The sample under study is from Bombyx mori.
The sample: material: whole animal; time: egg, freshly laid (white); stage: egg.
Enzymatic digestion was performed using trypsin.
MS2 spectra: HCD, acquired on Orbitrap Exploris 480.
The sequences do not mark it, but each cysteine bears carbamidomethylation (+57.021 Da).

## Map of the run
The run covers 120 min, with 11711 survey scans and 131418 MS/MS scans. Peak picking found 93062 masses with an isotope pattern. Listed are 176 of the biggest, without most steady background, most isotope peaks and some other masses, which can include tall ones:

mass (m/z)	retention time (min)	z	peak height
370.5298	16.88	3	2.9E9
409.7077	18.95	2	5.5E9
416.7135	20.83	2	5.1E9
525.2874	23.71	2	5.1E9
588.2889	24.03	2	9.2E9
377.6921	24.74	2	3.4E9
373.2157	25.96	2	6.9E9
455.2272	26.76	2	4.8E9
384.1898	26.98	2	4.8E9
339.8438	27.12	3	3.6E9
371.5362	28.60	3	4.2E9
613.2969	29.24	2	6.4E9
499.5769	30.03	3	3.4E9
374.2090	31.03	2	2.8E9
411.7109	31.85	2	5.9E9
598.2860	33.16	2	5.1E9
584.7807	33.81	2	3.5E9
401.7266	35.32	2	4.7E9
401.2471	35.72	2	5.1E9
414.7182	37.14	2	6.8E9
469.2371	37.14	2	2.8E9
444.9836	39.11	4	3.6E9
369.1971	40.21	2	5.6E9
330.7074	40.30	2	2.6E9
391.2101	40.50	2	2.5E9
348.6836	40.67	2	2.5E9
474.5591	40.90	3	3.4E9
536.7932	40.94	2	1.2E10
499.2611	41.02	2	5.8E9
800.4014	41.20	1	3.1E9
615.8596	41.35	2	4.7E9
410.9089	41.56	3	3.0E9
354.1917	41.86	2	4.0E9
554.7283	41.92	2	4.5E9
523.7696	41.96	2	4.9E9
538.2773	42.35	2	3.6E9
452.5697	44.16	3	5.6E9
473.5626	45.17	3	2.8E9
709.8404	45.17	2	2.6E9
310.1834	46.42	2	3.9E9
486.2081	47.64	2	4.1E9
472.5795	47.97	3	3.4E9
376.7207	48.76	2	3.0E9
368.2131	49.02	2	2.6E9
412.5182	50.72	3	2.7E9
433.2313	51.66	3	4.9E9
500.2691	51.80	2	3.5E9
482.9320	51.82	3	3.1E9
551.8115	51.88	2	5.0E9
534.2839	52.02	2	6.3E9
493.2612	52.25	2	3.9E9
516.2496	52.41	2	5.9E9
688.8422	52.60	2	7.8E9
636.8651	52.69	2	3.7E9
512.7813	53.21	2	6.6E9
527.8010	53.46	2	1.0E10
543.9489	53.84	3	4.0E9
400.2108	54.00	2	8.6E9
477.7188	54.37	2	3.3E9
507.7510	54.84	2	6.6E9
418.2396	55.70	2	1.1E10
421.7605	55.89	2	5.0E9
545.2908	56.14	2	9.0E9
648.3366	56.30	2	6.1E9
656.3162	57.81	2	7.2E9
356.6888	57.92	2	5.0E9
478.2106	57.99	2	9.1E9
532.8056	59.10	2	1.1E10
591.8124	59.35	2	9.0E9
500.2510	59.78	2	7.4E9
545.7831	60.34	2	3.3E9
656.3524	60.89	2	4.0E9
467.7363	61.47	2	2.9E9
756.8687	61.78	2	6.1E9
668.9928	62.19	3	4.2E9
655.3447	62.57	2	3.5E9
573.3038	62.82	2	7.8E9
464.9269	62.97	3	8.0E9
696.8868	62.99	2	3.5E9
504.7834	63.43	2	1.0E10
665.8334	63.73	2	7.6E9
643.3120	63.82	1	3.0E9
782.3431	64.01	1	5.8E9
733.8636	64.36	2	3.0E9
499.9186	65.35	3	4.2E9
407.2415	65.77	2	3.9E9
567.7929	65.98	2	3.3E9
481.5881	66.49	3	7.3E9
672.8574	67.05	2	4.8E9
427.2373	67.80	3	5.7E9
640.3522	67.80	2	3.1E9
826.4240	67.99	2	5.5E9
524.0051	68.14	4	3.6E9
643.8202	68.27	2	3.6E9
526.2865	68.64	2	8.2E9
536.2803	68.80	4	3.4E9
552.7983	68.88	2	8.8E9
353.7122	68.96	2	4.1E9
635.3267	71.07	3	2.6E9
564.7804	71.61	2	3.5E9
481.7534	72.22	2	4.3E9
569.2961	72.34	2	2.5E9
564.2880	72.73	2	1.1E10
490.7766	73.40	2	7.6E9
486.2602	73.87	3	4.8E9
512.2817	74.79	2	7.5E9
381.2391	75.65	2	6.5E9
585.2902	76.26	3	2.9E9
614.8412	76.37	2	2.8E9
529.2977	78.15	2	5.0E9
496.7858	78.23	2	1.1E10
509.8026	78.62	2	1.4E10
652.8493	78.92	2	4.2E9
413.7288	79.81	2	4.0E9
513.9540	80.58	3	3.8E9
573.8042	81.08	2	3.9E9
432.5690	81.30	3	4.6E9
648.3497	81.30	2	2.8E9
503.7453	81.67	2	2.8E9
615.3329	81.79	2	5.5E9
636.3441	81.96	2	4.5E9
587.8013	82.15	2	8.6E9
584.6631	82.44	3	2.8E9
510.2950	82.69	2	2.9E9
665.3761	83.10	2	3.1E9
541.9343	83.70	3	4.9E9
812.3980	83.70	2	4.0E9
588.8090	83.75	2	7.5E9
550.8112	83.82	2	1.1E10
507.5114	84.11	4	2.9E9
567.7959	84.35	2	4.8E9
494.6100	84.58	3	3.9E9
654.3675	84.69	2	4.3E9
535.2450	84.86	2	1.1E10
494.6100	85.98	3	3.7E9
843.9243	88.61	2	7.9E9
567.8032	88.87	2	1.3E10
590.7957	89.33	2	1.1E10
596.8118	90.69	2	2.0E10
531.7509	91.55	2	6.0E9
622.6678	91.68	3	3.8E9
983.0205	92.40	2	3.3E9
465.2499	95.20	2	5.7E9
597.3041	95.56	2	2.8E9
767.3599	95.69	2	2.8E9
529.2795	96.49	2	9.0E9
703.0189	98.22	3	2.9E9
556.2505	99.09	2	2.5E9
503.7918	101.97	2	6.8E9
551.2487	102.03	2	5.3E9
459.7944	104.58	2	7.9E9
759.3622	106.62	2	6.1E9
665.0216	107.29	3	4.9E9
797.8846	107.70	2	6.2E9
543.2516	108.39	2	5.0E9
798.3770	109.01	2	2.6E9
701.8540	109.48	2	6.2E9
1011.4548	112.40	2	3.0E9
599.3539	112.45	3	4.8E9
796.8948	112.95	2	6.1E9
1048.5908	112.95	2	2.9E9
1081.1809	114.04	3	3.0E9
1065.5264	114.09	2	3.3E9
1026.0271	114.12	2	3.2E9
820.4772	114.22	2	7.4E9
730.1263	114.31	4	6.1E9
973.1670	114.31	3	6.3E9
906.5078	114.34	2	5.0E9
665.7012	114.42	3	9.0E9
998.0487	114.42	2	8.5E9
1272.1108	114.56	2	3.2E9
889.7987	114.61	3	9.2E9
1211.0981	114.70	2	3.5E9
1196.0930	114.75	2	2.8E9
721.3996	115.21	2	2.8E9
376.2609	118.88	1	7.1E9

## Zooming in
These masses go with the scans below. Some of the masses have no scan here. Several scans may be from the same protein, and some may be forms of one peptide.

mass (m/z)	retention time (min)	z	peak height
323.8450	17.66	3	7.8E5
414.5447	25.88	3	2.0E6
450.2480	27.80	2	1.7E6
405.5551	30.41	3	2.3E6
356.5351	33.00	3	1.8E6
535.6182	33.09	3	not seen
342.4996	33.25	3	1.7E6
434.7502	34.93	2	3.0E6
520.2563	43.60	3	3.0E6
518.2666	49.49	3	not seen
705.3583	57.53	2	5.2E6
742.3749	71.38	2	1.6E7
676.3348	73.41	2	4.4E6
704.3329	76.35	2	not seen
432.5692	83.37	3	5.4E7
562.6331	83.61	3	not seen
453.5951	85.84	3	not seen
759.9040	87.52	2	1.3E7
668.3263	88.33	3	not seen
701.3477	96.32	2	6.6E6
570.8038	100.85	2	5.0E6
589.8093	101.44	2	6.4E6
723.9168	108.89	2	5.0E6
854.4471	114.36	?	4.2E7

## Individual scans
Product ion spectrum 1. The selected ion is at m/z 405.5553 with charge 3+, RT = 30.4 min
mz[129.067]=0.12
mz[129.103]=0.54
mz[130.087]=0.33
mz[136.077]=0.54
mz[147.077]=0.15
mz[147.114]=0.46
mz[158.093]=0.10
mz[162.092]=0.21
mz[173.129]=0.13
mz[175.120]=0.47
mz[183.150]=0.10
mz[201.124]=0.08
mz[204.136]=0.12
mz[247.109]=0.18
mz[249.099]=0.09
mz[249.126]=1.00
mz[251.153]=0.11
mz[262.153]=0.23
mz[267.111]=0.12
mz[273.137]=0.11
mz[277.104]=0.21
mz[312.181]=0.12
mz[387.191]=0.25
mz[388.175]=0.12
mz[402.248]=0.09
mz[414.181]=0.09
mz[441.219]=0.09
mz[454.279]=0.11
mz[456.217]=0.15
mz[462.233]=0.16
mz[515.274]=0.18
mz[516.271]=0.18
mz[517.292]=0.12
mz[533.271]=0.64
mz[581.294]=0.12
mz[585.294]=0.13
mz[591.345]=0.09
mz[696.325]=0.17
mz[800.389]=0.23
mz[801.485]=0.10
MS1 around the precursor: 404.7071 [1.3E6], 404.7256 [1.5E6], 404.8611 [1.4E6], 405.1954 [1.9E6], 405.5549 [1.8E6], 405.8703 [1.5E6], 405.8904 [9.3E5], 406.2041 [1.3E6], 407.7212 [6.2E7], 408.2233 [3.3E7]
Leading candidate: FEHPLHHLGK - 99%
From: Thioredoxin domain-containing protein (A0A8R2AG19)
Fragment assignments:
m/z 249.126: a2
m/z 129.103: y1-H2O
m/z 147.114: y1
m/z 130.087: y1-NH3
m/z 204.136: y2
m/z 454.279: y4
m/z 801.485: y7
m/z 591.345: y5
m/z 414.181: b3

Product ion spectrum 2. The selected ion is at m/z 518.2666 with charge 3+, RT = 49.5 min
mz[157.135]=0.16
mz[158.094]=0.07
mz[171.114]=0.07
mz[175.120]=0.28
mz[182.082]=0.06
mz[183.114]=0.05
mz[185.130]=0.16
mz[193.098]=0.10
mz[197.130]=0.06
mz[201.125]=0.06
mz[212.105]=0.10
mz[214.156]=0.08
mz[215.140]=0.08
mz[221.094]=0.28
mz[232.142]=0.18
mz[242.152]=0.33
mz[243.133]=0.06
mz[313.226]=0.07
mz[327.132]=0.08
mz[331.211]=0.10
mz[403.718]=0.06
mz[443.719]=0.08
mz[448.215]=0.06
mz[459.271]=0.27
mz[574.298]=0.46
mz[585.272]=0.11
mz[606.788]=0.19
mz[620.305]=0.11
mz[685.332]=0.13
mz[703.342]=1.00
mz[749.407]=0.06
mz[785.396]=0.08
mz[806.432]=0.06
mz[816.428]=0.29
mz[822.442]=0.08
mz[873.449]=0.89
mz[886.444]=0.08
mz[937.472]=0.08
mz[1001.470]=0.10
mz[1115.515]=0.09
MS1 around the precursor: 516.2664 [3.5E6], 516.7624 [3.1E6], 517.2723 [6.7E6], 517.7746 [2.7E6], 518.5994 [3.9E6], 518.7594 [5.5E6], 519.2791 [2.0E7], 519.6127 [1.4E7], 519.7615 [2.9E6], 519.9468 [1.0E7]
Leading candidate: LAGVPNDTSLHESGR - 99%
From: Tudor domain-containing protein (A0A8R2LXM0)
Fragment assignments:
m/z 242.152: b3
m/z 175.120: y1
m/z 606.788: y11++
m/z 232.142: y2
m/z 185.130: b2
m/z 157.135: a2
m/z 585.272: y5
m/z 1001.470: y9
m/z 1115.515: y10
m/z 785.396: y7
m/z 214.156: a3
m/z 886.444: y8
m/z 327.132: int. PND
m/z 158.094: y1-NH3
m/z 448.215: y4
Probably co-isolated: YGIEDQVGR [z=2] - b2 221.094, y3 331.211, y4 459.271, y5 574.298, y6 703.342, y7 816.428, y8 873.449

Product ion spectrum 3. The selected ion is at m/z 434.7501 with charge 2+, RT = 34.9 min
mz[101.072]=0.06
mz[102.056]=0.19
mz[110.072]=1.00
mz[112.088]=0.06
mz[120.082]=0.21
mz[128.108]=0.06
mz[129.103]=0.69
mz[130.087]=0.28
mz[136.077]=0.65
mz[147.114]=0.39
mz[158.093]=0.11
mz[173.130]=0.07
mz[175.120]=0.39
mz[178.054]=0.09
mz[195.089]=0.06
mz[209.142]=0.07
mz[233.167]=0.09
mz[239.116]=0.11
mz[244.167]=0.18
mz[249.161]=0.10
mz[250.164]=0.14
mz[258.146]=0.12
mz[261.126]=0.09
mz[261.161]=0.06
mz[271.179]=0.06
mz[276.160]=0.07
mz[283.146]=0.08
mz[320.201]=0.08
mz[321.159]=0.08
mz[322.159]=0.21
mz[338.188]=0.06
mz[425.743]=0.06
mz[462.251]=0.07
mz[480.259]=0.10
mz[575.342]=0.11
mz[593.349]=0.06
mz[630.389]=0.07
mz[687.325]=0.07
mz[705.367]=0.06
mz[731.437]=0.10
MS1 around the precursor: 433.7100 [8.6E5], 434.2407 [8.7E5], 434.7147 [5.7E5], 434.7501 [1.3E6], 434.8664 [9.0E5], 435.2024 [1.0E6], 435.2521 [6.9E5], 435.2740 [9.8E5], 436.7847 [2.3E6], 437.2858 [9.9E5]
Leading candidate: HTGLALEK - 99%
From: ATP-dependent Clp protease proteolytic subunit (A0A8R2M806)
Fragment assignments:
m/z 110.072: imm H
m/z 129.103: y1-H2O
m/z 147.114: y1
m/z 130.087: y1-NH3
m/z 102.056: imm E
m/z 258.146: y2-H2O
m/z 239.116: b2
m/z 575.342: b6-H2O
m/z 480.259: b5
m/z 731.437: y7
m/z 462.251: b5-H2O
m/z 630.389: y6
m/z 276.160: y2
m/z 425.743: precursor-H2O++
m/z 593.349: b6

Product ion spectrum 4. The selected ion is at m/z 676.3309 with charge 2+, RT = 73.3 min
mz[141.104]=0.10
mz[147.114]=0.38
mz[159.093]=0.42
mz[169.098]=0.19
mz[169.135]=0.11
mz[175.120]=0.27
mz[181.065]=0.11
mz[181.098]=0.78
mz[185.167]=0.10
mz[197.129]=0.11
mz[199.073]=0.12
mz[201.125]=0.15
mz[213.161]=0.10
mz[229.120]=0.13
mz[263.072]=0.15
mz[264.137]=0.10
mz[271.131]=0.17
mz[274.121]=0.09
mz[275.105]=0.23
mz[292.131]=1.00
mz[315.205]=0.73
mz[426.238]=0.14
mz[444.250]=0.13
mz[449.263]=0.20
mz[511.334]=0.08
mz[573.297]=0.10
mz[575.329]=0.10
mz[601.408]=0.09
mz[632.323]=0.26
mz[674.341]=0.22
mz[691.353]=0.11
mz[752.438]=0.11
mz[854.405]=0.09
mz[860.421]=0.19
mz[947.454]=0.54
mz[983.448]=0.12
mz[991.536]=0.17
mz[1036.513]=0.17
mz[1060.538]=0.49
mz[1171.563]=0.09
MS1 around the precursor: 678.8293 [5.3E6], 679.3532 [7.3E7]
Leading candidate: YQISWTEEPAK - 99%
From: Translocon-associated protein subunit delta (A0A8R2ALC6)
Fragment assignments:
m/z 292.131: b2
m/z 315.205: y3
m/z 947.454: y8
m/z 1060.538: y9
m/z 159.093: imm W
m/z 147.114: y1
m/z 275.105: b2-NH3
m/z 674.341: y6
m/z 860.421: y7
m/z 169.098: int. PA
m/z 201.125: y2-NH3
m/z 426.238: y4-H2O
m/z 444.250: y4
m/z 573.297: y5
m/z 141.104: int. PA-CO
m/z 264.137: a2
m/z 274.121: b2-H2O
m/z 1171.563: y10-NH3

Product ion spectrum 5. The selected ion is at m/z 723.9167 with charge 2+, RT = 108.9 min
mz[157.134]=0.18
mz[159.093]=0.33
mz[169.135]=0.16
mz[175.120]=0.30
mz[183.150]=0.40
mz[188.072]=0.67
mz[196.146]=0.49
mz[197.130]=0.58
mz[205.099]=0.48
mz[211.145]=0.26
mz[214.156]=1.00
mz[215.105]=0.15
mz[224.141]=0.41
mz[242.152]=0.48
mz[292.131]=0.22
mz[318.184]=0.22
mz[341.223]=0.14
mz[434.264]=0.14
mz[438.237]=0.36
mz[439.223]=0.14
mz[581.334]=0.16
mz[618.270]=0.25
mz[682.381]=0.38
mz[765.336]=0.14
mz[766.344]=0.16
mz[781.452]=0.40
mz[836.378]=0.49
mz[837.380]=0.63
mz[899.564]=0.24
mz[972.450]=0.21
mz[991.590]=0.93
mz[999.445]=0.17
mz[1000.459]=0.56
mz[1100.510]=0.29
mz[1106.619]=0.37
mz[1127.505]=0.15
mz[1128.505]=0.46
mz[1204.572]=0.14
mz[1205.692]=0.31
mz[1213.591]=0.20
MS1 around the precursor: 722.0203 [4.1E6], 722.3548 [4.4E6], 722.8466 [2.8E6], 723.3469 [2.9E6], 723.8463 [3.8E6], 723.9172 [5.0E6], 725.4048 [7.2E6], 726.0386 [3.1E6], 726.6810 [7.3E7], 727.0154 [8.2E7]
Leading candidate: QLVDPIVTFSSIK - 99%
From: Thioredoxin domain-containing protein (A0A8R2AG19)
Fragment assignments:
m/z 214.156: a2
m/z 991.590: y9
m/z 242.152: b2
m/z 224.141: b2-H2O
m/z 781.452: y7
m/z 682.381: y6
m/z 1106.619: y10
m/z 438.237: b4-H2O
m/z 1205.692: y11
m/z 581.334: y5
m/z 341.223: b3
m/z 434.264: y4
m/z 439.223: b4-NH3

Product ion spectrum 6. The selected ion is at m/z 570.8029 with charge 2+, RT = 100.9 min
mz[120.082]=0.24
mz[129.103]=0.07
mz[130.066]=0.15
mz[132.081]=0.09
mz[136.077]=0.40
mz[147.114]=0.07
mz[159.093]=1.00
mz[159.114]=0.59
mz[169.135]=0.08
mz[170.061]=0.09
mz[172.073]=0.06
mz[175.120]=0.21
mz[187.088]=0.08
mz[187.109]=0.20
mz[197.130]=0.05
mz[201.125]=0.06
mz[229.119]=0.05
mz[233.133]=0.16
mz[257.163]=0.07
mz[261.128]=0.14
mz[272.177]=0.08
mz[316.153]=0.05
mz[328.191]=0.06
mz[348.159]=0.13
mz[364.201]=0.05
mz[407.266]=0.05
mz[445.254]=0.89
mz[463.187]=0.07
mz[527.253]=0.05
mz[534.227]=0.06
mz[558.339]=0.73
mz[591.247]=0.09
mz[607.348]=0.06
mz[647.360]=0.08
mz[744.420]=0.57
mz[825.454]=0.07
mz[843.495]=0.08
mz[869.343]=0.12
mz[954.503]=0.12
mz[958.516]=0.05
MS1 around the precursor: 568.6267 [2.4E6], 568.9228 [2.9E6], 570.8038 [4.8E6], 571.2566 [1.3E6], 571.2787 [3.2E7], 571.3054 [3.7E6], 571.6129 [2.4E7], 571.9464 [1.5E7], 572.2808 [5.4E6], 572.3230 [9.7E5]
Leading candidate: SVEAFAEFIK - 99%
From: Thioredoxin domain-containing protein (A0A8R2AG19)
Fragment assignments:
m/z 159.114: a2
m/z 120.082: imm F
m/z 187.109: b2
m/z 954.503: y8
m/z 129.103: y1-H2O
m/z 825.454: y7
m/z 147.114: y1
m/z 607.348: y5
m/z 407.266: y3
m/z 316.153: b3

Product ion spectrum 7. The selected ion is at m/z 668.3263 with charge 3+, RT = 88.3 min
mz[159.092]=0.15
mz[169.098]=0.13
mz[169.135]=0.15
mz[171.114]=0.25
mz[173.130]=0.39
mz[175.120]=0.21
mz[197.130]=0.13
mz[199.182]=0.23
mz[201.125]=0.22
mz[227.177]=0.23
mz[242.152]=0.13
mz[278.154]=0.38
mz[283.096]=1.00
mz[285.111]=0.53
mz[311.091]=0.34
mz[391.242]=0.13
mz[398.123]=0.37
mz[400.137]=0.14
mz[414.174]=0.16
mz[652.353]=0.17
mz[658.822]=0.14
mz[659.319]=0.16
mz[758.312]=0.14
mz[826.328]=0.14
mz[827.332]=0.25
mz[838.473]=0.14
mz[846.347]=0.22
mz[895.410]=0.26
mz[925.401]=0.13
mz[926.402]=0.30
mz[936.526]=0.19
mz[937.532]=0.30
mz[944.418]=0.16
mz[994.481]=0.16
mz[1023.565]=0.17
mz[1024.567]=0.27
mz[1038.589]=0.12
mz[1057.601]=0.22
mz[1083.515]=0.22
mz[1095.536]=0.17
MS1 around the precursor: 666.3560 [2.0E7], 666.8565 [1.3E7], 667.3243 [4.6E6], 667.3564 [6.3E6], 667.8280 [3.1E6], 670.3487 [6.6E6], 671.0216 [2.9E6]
Leading candidate: no reliable match

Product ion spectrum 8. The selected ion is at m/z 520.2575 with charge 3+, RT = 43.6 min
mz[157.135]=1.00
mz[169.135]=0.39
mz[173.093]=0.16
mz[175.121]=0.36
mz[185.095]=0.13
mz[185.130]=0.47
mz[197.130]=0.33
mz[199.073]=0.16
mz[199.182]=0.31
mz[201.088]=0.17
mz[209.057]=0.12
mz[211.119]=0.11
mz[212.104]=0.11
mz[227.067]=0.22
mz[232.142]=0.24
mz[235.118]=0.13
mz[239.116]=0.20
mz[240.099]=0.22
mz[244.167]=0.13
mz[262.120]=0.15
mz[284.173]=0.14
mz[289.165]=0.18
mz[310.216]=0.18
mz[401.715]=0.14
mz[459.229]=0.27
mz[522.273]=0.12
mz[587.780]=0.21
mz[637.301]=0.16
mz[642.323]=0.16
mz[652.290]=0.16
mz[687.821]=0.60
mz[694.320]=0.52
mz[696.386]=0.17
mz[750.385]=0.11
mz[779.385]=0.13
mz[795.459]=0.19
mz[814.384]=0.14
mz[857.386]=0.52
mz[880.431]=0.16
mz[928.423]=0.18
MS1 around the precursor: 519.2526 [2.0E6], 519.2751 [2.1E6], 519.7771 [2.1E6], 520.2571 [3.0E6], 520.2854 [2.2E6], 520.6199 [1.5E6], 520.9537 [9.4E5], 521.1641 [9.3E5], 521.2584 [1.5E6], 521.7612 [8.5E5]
Leading candidate: ALAEAADDRDLENR - 99%
From: U5 small nuclear ribonucleoprotein 200 kDa helicase (A0A8R2R9V3)
Fragment assignments:
m/z 157.135: a2
m/z 687.821: y12++
m/z 185.130: b2
m/z 175.121: y1
m/z 459.229: y7++
m/z 587.780: y10++
m/z 289.165: y2
m/z 401.715: y6++

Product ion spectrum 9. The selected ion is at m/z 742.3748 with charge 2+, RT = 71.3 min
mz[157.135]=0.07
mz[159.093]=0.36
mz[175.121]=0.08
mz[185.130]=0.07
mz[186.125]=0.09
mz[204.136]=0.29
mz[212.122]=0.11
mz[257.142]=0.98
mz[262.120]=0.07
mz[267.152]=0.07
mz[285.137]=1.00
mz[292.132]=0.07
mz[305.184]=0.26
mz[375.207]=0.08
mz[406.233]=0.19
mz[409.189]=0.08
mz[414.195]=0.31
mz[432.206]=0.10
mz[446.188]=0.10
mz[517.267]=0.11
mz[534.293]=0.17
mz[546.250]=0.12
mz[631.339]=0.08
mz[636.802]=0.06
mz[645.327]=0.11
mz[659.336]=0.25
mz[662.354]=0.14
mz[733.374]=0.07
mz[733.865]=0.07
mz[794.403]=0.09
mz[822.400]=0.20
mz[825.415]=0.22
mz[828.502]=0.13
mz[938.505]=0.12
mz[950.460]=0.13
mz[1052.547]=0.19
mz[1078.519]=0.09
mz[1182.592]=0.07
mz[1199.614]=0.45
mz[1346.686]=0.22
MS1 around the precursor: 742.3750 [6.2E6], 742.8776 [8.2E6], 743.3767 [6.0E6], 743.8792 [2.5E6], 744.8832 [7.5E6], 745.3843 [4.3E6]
Leading candidate: HFFNLYQQTTGK - 99%
From: small monomeric GTPase (101735890, A0A8R1WN97)
Fragment assignments:
m/z 285.137: b2
m/z 257.142: a2
m/z 1199.614: y10
m/z 414.195: b3-H2O
m/z 204.136: y2
m/z 305.184: y3
m/z 659.336: b5
m/z 825.415: y7
m/z 1346.686: y11
m/z 822.400: b6
m/z 406.233: y4
m/z 1052.547: y9
m/z 534.293: y5
m/z 662.354: y6
m/z 950.460: b7
m/z 546.250: b4
m/z 938.505: y8
m/z 645.327: y6-NH3
m/z 517.267: y5-NH3
m/z 432.206: b3
m/z 794.403: a6
m/z 186.125: y2-H2O
m/z 1078.519: b8
m/z 631.339: a5
m/z 409.189: int. FFN
m/z 375.207: int. FNL
m/z 262.120: int. FN
m/z 733.865: precursor-NH3++
m/z 1182.592: y10-NH3
m/z 292.132: int. YQ
m/z 733.374: precursor-H2O++

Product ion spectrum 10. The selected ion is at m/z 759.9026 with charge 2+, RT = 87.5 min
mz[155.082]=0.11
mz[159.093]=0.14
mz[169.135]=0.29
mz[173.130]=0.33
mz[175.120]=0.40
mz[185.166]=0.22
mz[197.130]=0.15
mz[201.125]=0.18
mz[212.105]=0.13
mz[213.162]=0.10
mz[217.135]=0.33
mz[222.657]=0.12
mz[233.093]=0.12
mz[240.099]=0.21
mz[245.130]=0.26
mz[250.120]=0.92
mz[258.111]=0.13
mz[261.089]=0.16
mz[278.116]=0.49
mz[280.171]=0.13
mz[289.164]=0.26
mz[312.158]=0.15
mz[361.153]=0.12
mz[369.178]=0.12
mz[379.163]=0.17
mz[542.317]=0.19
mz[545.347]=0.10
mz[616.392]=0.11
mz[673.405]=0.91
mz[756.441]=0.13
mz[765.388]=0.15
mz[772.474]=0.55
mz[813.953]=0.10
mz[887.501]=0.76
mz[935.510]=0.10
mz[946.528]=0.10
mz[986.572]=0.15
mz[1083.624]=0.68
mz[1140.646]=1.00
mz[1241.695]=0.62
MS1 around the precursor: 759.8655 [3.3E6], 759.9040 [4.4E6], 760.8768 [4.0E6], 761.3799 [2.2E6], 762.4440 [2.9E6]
Leading candidate: NYTGPVDVGASVLAR - 99%
From: Tudor domain-containing protein (A0A8R2LXM0)
Fragment assignments:
m/z 1140.646: y12
m/z 250.120: a2
m/z 673.405: y7
m/z 887.501: y9
m/z 1083.624: y11
m/z 1241.695: y13
m/z 772.474: y8
m/z 278.116: b2
m/z 175.120: y1
m/z 169.135: int. PV-CO
m/z 185.166: int. VL-CO
m/z 542.317: y11++
m/z 379.163: b3
m/z 261.089: b2-NH3
m/z 986.572: y10
m/z 312.158: int. PVD
m/z 197.130: int. PV
m/z 369.178: int. GPVD
m/z 361.153: b3-H2O
m/z 155.082: int. GP
m/z 213.162: int. VL
m/z 545.347: y5

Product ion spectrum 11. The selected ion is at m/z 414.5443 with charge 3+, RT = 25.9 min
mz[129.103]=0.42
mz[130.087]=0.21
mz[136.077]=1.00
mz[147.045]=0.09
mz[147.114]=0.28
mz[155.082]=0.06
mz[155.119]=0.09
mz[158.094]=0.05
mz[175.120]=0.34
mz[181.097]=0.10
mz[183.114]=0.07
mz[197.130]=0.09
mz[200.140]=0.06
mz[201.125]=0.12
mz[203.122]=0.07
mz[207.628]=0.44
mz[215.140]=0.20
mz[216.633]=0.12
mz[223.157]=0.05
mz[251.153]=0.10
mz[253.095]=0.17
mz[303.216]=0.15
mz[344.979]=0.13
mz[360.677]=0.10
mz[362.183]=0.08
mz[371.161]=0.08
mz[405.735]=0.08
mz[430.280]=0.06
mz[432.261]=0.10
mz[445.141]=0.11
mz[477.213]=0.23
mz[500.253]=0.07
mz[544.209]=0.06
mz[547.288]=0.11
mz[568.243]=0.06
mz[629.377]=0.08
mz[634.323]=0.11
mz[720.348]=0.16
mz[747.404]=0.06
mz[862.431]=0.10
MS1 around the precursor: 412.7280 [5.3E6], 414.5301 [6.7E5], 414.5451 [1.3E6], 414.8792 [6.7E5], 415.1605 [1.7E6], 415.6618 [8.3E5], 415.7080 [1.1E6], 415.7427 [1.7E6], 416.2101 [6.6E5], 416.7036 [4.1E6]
Leading candidate: ELHDLSDEKR - 99%
From: Thioredoxin domain-containing protein (A0A8R2AG19)
Fragment assignments:
m/z 207.628: y3-H2O++
m/z 175.120: y1
m/z 477.213: b4-H2O
m/z 215.140: a2
m/z 303.216: y2
m/z 216.633: y3++
m/z 634.323: y5
m/z 547.288: y4
m/z 432.261: y3
m/z 862.431: y7
m/z 362.183: b3-H2O
m/z 500.253: y8++
m/z 747.404: y6
m/z 158.094: y1-NH3

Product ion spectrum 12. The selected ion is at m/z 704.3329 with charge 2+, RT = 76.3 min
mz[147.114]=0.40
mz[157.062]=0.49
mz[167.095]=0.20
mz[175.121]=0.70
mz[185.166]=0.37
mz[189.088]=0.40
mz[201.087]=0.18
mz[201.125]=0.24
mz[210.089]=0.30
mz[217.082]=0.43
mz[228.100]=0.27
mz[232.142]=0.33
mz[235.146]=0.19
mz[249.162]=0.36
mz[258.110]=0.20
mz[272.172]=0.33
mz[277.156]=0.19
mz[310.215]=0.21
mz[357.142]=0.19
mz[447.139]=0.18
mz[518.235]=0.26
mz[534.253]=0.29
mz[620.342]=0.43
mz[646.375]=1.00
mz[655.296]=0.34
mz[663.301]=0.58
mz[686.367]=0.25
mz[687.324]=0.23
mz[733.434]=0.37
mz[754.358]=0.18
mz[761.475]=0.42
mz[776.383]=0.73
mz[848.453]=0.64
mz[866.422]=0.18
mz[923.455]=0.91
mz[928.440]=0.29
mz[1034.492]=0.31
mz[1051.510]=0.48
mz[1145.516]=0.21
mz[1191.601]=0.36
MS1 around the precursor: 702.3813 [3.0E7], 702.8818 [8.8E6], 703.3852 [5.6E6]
Leading candidate: SEDDLDLSLASSR - 90%
From: Rac GTPase-activating protein 1 (A0A8R1WGE3)
Fragment assignments:
m/z 175.121: y1
m/z 848.453: y8
m/z 620.342: y6
m/z 217.082: b2
m/z 189.088: a2
m/z 733.434: y7
m/z 1191.601: y11
m/z 447.139: b4

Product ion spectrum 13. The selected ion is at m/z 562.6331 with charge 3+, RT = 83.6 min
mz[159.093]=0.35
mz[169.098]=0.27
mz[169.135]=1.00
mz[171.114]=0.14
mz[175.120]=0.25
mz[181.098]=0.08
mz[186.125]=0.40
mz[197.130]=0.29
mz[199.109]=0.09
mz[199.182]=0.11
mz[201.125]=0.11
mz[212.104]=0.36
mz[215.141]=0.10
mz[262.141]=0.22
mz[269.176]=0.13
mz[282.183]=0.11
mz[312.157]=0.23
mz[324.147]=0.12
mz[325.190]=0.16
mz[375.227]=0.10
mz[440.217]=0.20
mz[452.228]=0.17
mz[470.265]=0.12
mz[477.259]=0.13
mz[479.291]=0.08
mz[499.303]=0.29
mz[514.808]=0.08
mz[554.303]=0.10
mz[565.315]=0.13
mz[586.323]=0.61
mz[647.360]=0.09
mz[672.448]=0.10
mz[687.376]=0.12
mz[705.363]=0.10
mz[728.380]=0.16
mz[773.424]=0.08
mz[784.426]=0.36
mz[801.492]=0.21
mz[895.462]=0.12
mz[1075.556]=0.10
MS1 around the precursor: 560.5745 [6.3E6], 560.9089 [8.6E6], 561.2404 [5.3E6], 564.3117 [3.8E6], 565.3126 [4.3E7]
Leading candidate: VAWADDAPGVLYRPR - 55%
From: U5 small nuclear ribonucleoprotein 200 kDa helicase (A0A8R2R9V3), if the peptide is right
Fragment assignments:
m/z 159.093: imm W
m/z 175.120: y1
m/z 171.114: b2
m/z 514.808: y9++
m/z 479.291: y8++

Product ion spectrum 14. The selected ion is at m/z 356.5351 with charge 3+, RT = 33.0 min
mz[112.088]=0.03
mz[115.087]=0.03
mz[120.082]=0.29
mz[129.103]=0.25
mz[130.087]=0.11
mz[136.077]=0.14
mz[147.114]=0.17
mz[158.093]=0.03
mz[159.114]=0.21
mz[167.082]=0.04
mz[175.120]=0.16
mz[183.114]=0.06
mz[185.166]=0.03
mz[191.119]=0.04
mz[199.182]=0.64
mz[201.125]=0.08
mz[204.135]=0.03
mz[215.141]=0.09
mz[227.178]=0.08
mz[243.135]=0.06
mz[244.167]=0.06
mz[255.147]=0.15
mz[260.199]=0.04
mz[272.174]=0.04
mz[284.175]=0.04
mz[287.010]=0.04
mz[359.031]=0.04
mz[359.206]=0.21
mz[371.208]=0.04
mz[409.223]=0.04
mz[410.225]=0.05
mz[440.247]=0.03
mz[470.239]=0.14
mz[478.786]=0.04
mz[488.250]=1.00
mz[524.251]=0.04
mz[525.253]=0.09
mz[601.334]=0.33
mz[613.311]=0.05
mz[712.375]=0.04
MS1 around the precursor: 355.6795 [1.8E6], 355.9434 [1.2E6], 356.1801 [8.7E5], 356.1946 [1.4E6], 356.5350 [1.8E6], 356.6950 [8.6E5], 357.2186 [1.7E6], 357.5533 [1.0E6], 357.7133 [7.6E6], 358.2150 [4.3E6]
Leading candidate: LLEVNSQHK - 75%
From: Tudor domain-containing protein (A0A8R2LXM0), if the peptide is right
Fragment assignments:
m/z 199.182: a2
m/z 129.103: y1-H2O
m/z 147.114: y1
m/z 130.087: y1-NH3
m/z 227.178: b2
m/z 613.311: y5
m/z 712.375: y6
m/z 284.175: y2

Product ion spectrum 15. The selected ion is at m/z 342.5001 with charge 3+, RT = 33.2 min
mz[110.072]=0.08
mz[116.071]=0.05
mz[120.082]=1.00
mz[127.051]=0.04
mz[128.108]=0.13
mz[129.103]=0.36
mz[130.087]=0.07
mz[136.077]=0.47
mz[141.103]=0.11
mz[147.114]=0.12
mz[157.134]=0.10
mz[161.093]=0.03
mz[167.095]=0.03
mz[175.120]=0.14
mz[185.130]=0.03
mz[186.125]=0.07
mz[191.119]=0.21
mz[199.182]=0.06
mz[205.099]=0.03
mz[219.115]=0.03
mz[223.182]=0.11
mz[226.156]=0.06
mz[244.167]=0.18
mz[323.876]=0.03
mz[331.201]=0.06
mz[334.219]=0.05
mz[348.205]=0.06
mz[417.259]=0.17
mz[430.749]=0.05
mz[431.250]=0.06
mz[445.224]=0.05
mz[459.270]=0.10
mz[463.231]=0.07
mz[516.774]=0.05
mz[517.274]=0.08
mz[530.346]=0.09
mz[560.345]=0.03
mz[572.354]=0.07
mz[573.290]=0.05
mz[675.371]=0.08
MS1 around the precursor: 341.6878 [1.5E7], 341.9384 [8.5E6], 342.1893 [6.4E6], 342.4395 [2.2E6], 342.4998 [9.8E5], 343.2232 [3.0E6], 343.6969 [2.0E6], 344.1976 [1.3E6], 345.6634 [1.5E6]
Leading candidate: TSTYGHFGR - 90%
From: S-adenosylmethionine synthase (733097, Q1HQB5)
Fragment assignments:
m/z 120.082: imm F
m/z 136.077: imm Y
m/z 175.120: y1
m/z 110.072: imm H
m/z 573.290: y5
m/z 161.093: a2

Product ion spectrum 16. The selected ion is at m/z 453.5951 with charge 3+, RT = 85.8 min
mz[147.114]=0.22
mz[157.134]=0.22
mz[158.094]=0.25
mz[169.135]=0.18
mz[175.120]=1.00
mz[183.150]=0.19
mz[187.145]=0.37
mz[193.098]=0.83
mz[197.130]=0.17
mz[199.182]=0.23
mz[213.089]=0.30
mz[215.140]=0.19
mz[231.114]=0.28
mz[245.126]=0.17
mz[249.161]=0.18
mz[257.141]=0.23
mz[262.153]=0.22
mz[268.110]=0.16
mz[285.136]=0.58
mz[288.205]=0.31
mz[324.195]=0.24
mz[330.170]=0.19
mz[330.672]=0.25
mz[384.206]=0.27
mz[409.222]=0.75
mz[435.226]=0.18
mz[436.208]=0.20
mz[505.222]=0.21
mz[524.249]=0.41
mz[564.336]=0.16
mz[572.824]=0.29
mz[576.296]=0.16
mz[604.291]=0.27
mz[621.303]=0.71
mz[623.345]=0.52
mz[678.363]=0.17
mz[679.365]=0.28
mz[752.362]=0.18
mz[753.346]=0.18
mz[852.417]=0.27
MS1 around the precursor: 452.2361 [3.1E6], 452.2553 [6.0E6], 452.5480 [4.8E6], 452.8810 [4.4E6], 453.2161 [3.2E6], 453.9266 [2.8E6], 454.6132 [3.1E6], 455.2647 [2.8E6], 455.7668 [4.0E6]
Leading candidate: ITLETLRDEIR - 90%
From: S-adenosylmethionine synthase (733097, Q1HQB5)
Fragment assignments:
m/z 175.120: y1
m/z 623.345: y10++
m/z 187.145: a2
m/z 288.205: y2
m/z 572.824: y9++
m/z 158.094: y1-NH3
m/z 215.140: b2
m/z 197.130: b2-H2O
Probably co-isolated: GYFHVMPDFSR [z=3] - y2 262.153, y3 409.222, b4 505.222, y4 524.249, b5 604.291, y5 621.303

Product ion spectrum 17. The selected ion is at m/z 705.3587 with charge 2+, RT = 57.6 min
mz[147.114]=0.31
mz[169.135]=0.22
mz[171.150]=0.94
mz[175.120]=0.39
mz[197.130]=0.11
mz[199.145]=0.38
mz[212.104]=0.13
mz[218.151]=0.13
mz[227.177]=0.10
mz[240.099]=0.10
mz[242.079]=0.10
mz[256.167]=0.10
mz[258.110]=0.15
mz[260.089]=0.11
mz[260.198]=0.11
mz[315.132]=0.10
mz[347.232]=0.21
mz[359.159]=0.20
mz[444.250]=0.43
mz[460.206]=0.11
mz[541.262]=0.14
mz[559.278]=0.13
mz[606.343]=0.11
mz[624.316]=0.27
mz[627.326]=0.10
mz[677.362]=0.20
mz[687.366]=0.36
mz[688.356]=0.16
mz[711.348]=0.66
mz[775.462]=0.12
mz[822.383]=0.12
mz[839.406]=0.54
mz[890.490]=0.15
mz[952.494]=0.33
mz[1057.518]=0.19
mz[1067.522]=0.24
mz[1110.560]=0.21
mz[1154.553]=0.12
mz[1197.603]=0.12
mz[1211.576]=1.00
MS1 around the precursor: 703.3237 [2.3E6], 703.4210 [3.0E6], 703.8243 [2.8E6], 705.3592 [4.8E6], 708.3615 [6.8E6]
Leading candidate: VVGSDLQSGSASFR - 99%
From: Elongation factor-like 1 (A0A8R2C7Q5)
Fragment assignments:
m/z 1211.576: y12
m/z 171.150: a2
m/z 711.348: y7
m/z 839.406: y8
m/z 175.120: y1
m/z 199.145: b2
m/z 952.494: y9
m/z 624.316: y6
m/z 1067.522: y10
m/z 359.159: int. VGSD
m/z 822.383: y8-NH3
m/z 1154.553: y11
m/z 260.089: int. GSD
m/z 256.167: b3
m/z 242.079: int. GSD-H2O

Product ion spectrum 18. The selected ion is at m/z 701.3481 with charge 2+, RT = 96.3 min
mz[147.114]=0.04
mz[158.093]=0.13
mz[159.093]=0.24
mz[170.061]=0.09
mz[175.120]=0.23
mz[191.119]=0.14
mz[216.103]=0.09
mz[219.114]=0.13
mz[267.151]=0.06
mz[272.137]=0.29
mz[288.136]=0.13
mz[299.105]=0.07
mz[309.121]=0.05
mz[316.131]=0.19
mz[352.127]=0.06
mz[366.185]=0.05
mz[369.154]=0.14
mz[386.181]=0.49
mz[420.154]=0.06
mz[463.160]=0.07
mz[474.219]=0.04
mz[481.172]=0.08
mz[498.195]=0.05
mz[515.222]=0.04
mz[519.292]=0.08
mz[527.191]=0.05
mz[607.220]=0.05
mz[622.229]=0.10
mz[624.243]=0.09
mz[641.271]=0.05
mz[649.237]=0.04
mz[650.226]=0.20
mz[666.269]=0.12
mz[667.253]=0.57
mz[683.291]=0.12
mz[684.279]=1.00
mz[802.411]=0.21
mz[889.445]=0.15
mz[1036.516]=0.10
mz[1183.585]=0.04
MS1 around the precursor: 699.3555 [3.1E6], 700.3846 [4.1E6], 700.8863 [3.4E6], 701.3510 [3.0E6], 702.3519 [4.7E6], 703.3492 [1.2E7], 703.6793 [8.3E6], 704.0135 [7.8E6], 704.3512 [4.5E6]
Leading candidate: AFFFSPADTGVSR - 99%
From: Rac GTPase-activating protein 1 (A0A8R1WGE3)
Fragment assignments:
m/z 175.120: y1
m/z 802.411: y8
m/z 889.445: y9
m/z 191.119: a2
m/z 219.114: b2
m/z 158.093: y1-NH3
m/z 1036.516: y10
m/z 519.292: y5
m/z 366.185: b3
m/z 1183.585: y11

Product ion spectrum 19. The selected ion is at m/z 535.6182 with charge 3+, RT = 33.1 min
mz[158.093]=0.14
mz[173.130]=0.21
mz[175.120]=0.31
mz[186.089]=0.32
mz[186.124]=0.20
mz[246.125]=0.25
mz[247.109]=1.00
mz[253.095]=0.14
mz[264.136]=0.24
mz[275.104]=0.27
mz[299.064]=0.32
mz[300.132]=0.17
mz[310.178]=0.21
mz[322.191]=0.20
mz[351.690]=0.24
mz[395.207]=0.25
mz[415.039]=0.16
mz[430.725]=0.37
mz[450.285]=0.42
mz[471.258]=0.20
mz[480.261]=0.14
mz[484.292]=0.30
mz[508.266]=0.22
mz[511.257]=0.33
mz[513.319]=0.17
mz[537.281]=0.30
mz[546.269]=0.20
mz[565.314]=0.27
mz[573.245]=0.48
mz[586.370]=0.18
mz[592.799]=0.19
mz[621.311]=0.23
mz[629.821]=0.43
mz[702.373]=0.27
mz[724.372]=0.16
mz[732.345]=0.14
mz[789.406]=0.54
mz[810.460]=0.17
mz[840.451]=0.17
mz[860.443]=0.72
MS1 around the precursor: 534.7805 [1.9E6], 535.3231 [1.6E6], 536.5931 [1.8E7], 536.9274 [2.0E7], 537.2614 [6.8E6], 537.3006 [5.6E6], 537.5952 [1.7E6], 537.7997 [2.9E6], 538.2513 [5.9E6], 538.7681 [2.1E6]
Leading candidate: RPPREPNEDLPQR selected as M+1 - 40%
From: Tudor domain-containing protein (A0A8R2LXM0), if the peptide is right
Fragment assignments:
m/z 175.120: y1
m/z 546.269: b9++
m/z 513.319: y4
m/z 724.372: y12++
m/z 158.093: y1-NH3

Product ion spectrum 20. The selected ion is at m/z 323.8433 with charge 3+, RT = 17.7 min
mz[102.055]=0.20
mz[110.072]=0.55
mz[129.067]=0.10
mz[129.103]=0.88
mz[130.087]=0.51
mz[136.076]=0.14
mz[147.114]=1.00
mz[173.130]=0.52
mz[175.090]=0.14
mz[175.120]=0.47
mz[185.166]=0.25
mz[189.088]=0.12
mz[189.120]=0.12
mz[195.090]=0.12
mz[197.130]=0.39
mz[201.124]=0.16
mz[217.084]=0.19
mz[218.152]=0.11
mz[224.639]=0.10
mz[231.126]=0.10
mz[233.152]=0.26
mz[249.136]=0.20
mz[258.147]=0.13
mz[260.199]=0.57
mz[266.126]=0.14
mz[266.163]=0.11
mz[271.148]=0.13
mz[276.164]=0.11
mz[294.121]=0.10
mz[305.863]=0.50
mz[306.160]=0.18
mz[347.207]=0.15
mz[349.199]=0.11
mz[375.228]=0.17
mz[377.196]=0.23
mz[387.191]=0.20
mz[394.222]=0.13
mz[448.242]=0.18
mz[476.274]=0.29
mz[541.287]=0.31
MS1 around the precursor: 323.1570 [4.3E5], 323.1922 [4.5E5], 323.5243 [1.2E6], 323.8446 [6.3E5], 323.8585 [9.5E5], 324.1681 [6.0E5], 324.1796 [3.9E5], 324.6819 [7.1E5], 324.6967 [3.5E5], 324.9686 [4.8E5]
Leading candidate: LVSEGHATR - 98%
From: Tudor domain-containing protein (A0A8R2LXM0)
Fragment assignments:
m/z 110.072: imm H
m/z 175.120: y1
m/z 541.287: y5
m/z 185.166: a2
m/z 102.055: imm E
m/z 347.207: y3
m/z 271.148: y5++
m/z 276.164: y2

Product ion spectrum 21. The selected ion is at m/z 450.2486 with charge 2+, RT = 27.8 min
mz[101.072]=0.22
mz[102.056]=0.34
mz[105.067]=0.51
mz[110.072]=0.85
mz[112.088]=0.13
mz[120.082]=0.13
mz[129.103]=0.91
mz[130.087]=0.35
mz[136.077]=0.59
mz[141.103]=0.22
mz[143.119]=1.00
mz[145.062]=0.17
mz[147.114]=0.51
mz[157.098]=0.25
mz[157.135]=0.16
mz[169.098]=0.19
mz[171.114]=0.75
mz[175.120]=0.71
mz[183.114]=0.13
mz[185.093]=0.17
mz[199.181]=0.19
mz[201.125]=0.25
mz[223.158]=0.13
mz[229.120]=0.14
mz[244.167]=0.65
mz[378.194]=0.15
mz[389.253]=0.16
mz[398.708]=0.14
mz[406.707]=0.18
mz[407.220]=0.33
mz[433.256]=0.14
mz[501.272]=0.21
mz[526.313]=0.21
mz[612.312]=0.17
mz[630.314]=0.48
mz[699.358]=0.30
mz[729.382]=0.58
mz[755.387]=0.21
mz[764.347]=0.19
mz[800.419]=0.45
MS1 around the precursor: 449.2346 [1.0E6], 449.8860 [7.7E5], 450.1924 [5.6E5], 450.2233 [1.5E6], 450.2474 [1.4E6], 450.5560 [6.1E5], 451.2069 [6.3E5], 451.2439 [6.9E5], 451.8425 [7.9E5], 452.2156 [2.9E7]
Leading candidate: VAVEEQPK - 99%
From: Tudor domain-containing protein (A0A8R2LXM0)
Fragment assignments:
m/z 143.119: a2
m/z 129.103: y1-H2O
m/z 171.114: b2
m/z 244.167: y2
m/z 729.382: y6
m/z 147.114: y1
m/z 630.314: y5
m/z 800.419: y7
m/z 130.087: y1-NH3
m/z 102.056: imm E
m/z 101.072: imm Q
m/z 501.272: y4

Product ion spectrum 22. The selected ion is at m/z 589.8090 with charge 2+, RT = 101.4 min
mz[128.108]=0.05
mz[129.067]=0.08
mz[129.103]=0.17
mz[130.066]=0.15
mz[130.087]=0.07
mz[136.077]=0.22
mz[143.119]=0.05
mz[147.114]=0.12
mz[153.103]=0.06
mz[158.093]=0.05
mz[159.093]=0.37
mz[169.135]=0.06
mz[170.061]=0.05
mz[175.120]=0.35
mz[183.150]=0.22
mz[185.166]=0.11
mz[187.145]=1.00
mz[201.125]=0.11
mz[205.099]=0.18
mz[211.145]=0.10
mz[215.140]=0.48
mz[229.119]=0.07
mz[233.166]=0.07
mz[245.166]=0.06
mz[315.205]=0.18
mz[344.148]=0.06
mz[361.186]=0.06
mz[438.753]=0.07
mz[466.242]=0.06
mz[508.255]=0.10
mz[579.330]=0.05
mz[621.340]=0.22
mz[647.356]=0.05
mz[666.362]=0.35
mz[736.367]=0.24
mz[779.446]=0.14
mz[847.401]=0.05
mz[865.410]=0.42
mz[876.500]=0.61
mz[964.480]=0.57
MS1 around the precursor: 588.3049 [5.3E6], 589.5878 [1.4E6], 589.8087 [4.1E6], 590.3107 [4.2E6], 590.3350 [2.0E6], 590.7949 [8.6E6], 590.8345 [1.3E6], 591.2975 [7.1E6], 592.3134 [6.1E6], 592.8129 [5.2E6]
Leading candidate: TLVEDLFADR - 99%
From: U5 small nuclear ribonucleoprotein 200 kDa helicase (A0A8R2R9V3)
Fragment assignments:
m/z 187.145: a2
m/z 964.480: y8
m/z 215.140: b2
m/z 865.410: y7
m/z 175.120: y1
m/z 736.367: y6
m/z 621.340: y5
m/z 201.125: int. VE-CO
m/z 508.255: y4
m/z 229.119: int. VE
m/z 361.186: y3
m/z 344.148: int. VED
m/z 158.093: y1-NH3
m/z 847.401: y7-H2O
Probably co-isolated: FGVPLSLYGAR [z=2] - b2 205.099, y4 466.242, y5 579.330, y6 666.362, y7 779.446, y8 876.500

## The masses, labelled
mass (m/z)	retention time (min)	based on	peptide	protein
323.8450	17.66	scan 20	LVSEGHATR	Tudor domain-containing protein (A0A8R2LXM0)
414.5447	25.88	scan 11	ELHDLSDEKR	Thioredoxin domain-containing protein (A0A8R2AG19)
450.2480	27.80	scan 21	VAVEEQPK	Tudor domain-containing protein (A0A8R2LXM0)
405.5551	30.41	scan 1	FEHPLHHLGK	Thioredoxin domain-containing protein (A0A8R2AG19)
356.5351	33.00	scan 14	LLEVNSQHK (uncertain)	Tudor domain-containing protein (A0A8R2LXM0), if the peptide is right
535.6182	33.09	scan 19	RPPREPNEDLPQR selected as M+1 (only a guess)	Tudor domain-containing protein (A0A8R2LXM0), if the peptide is right
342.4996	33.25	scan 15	TSTYGHFGR	S-adenosylmethionine synthase (Q1HQB5)
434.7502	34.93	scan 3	HTGLALEK	ATP-dependent Clp protease proteolytic subunit (A0A8R2M806)
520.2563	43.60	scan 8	ALAEAADDRDLENR	U5 small nuclear ribonucleoprotein 200 kDa helicase (A0A8R2R9V3)
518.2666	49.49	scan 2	LAGVPNDTSLHESGR	Tudor domain-containing protein (A0A8R2LXM0)
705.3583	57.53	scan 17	VVGSDLQSGSASFR	Elongation factor-like 1 (A0A8R2C7Q5)
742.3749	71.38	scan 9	HFFNLYQQTTGK	small monomeric GTPase (A0A8R1WN97)
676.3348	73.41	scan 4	YQISWTEEPAK	Translocon-associated protein subunit delta (A0A8R2ALC6)
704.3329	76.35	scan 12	SEDDLDLSLASSR	Rac GTPase-activating protein 1 (A0A8R1WGE3)
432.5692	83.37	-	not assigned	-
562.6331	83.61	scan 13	VAWADDAPGVLYRPR (uncertain)	U5 small nuclear ribonucleoprotein 200 kDa helicase (A0A8R2R9V3), if the peptide is right
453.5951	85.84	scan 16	ITLETLRDEIR	S-adenosylmethionine synthase (Q1HQB5)
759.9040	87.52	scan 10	NYTGPVDVGASVLAR	Tudor domain-containing protein (A0A8R2LXM0)
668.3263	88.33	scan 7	not assigned	-
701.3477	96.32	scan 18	AFFFSPADTGVSR	Rac GTPase-activating protein 1 (A0A8R1WGE3)
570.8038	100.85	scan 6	SVEAFAEFIK	Thioredoxin domain-containing protein (A0A8R2AG19)
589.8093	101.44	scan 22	TLVEDLFADR	U5 small nuclear ribonucleoprotein 200 kDa helicase (A0A8R2R9V3)
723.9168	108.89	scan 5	QLVDPIVTFSSIK	Thioredoxin domain-containing protein (A0A8R2AG19)
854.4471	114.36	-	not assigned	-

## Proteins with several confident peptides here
- Scans 1, 5, 6 and 11: 4 peptides of Thioredoxin domain-containing protein (A0A8R2AG19). These scans cover residues 133-142, 144-166 and 312-321 of its 410 residues.
- Scans 2, 10, 20 and 21: 4 peptides of Tudor domain-containing protein (A0A8R2LXM0). These scans cover residues 1028-1042, 1540-1547, 1731-1739 and 2040-2054 of its 2370 residues. Scans 14 and 19 may belong here too.
- Scans 8 and 22: 2 peptides of U5 small nuclear ribonucleoprotein 200 kDa helicase (A0A8R2R9V3). These scans cover residues 302-315 and 800-809 of its 2151 residues. Scan 13 may belong here too.
- Scans 12 and 18: 2 peptides of Rac GTPase-activating protein 1 (A0A8R1WGE3). These scans cover residues 168-180 and 587-599 of its 606 residues.
- Scans 15 and 16: 2 peptides of S-adenosylmethionine synthase (733097, Q1HQB5). These scans cover residues 221-231 and 382-390 of its 404 residues.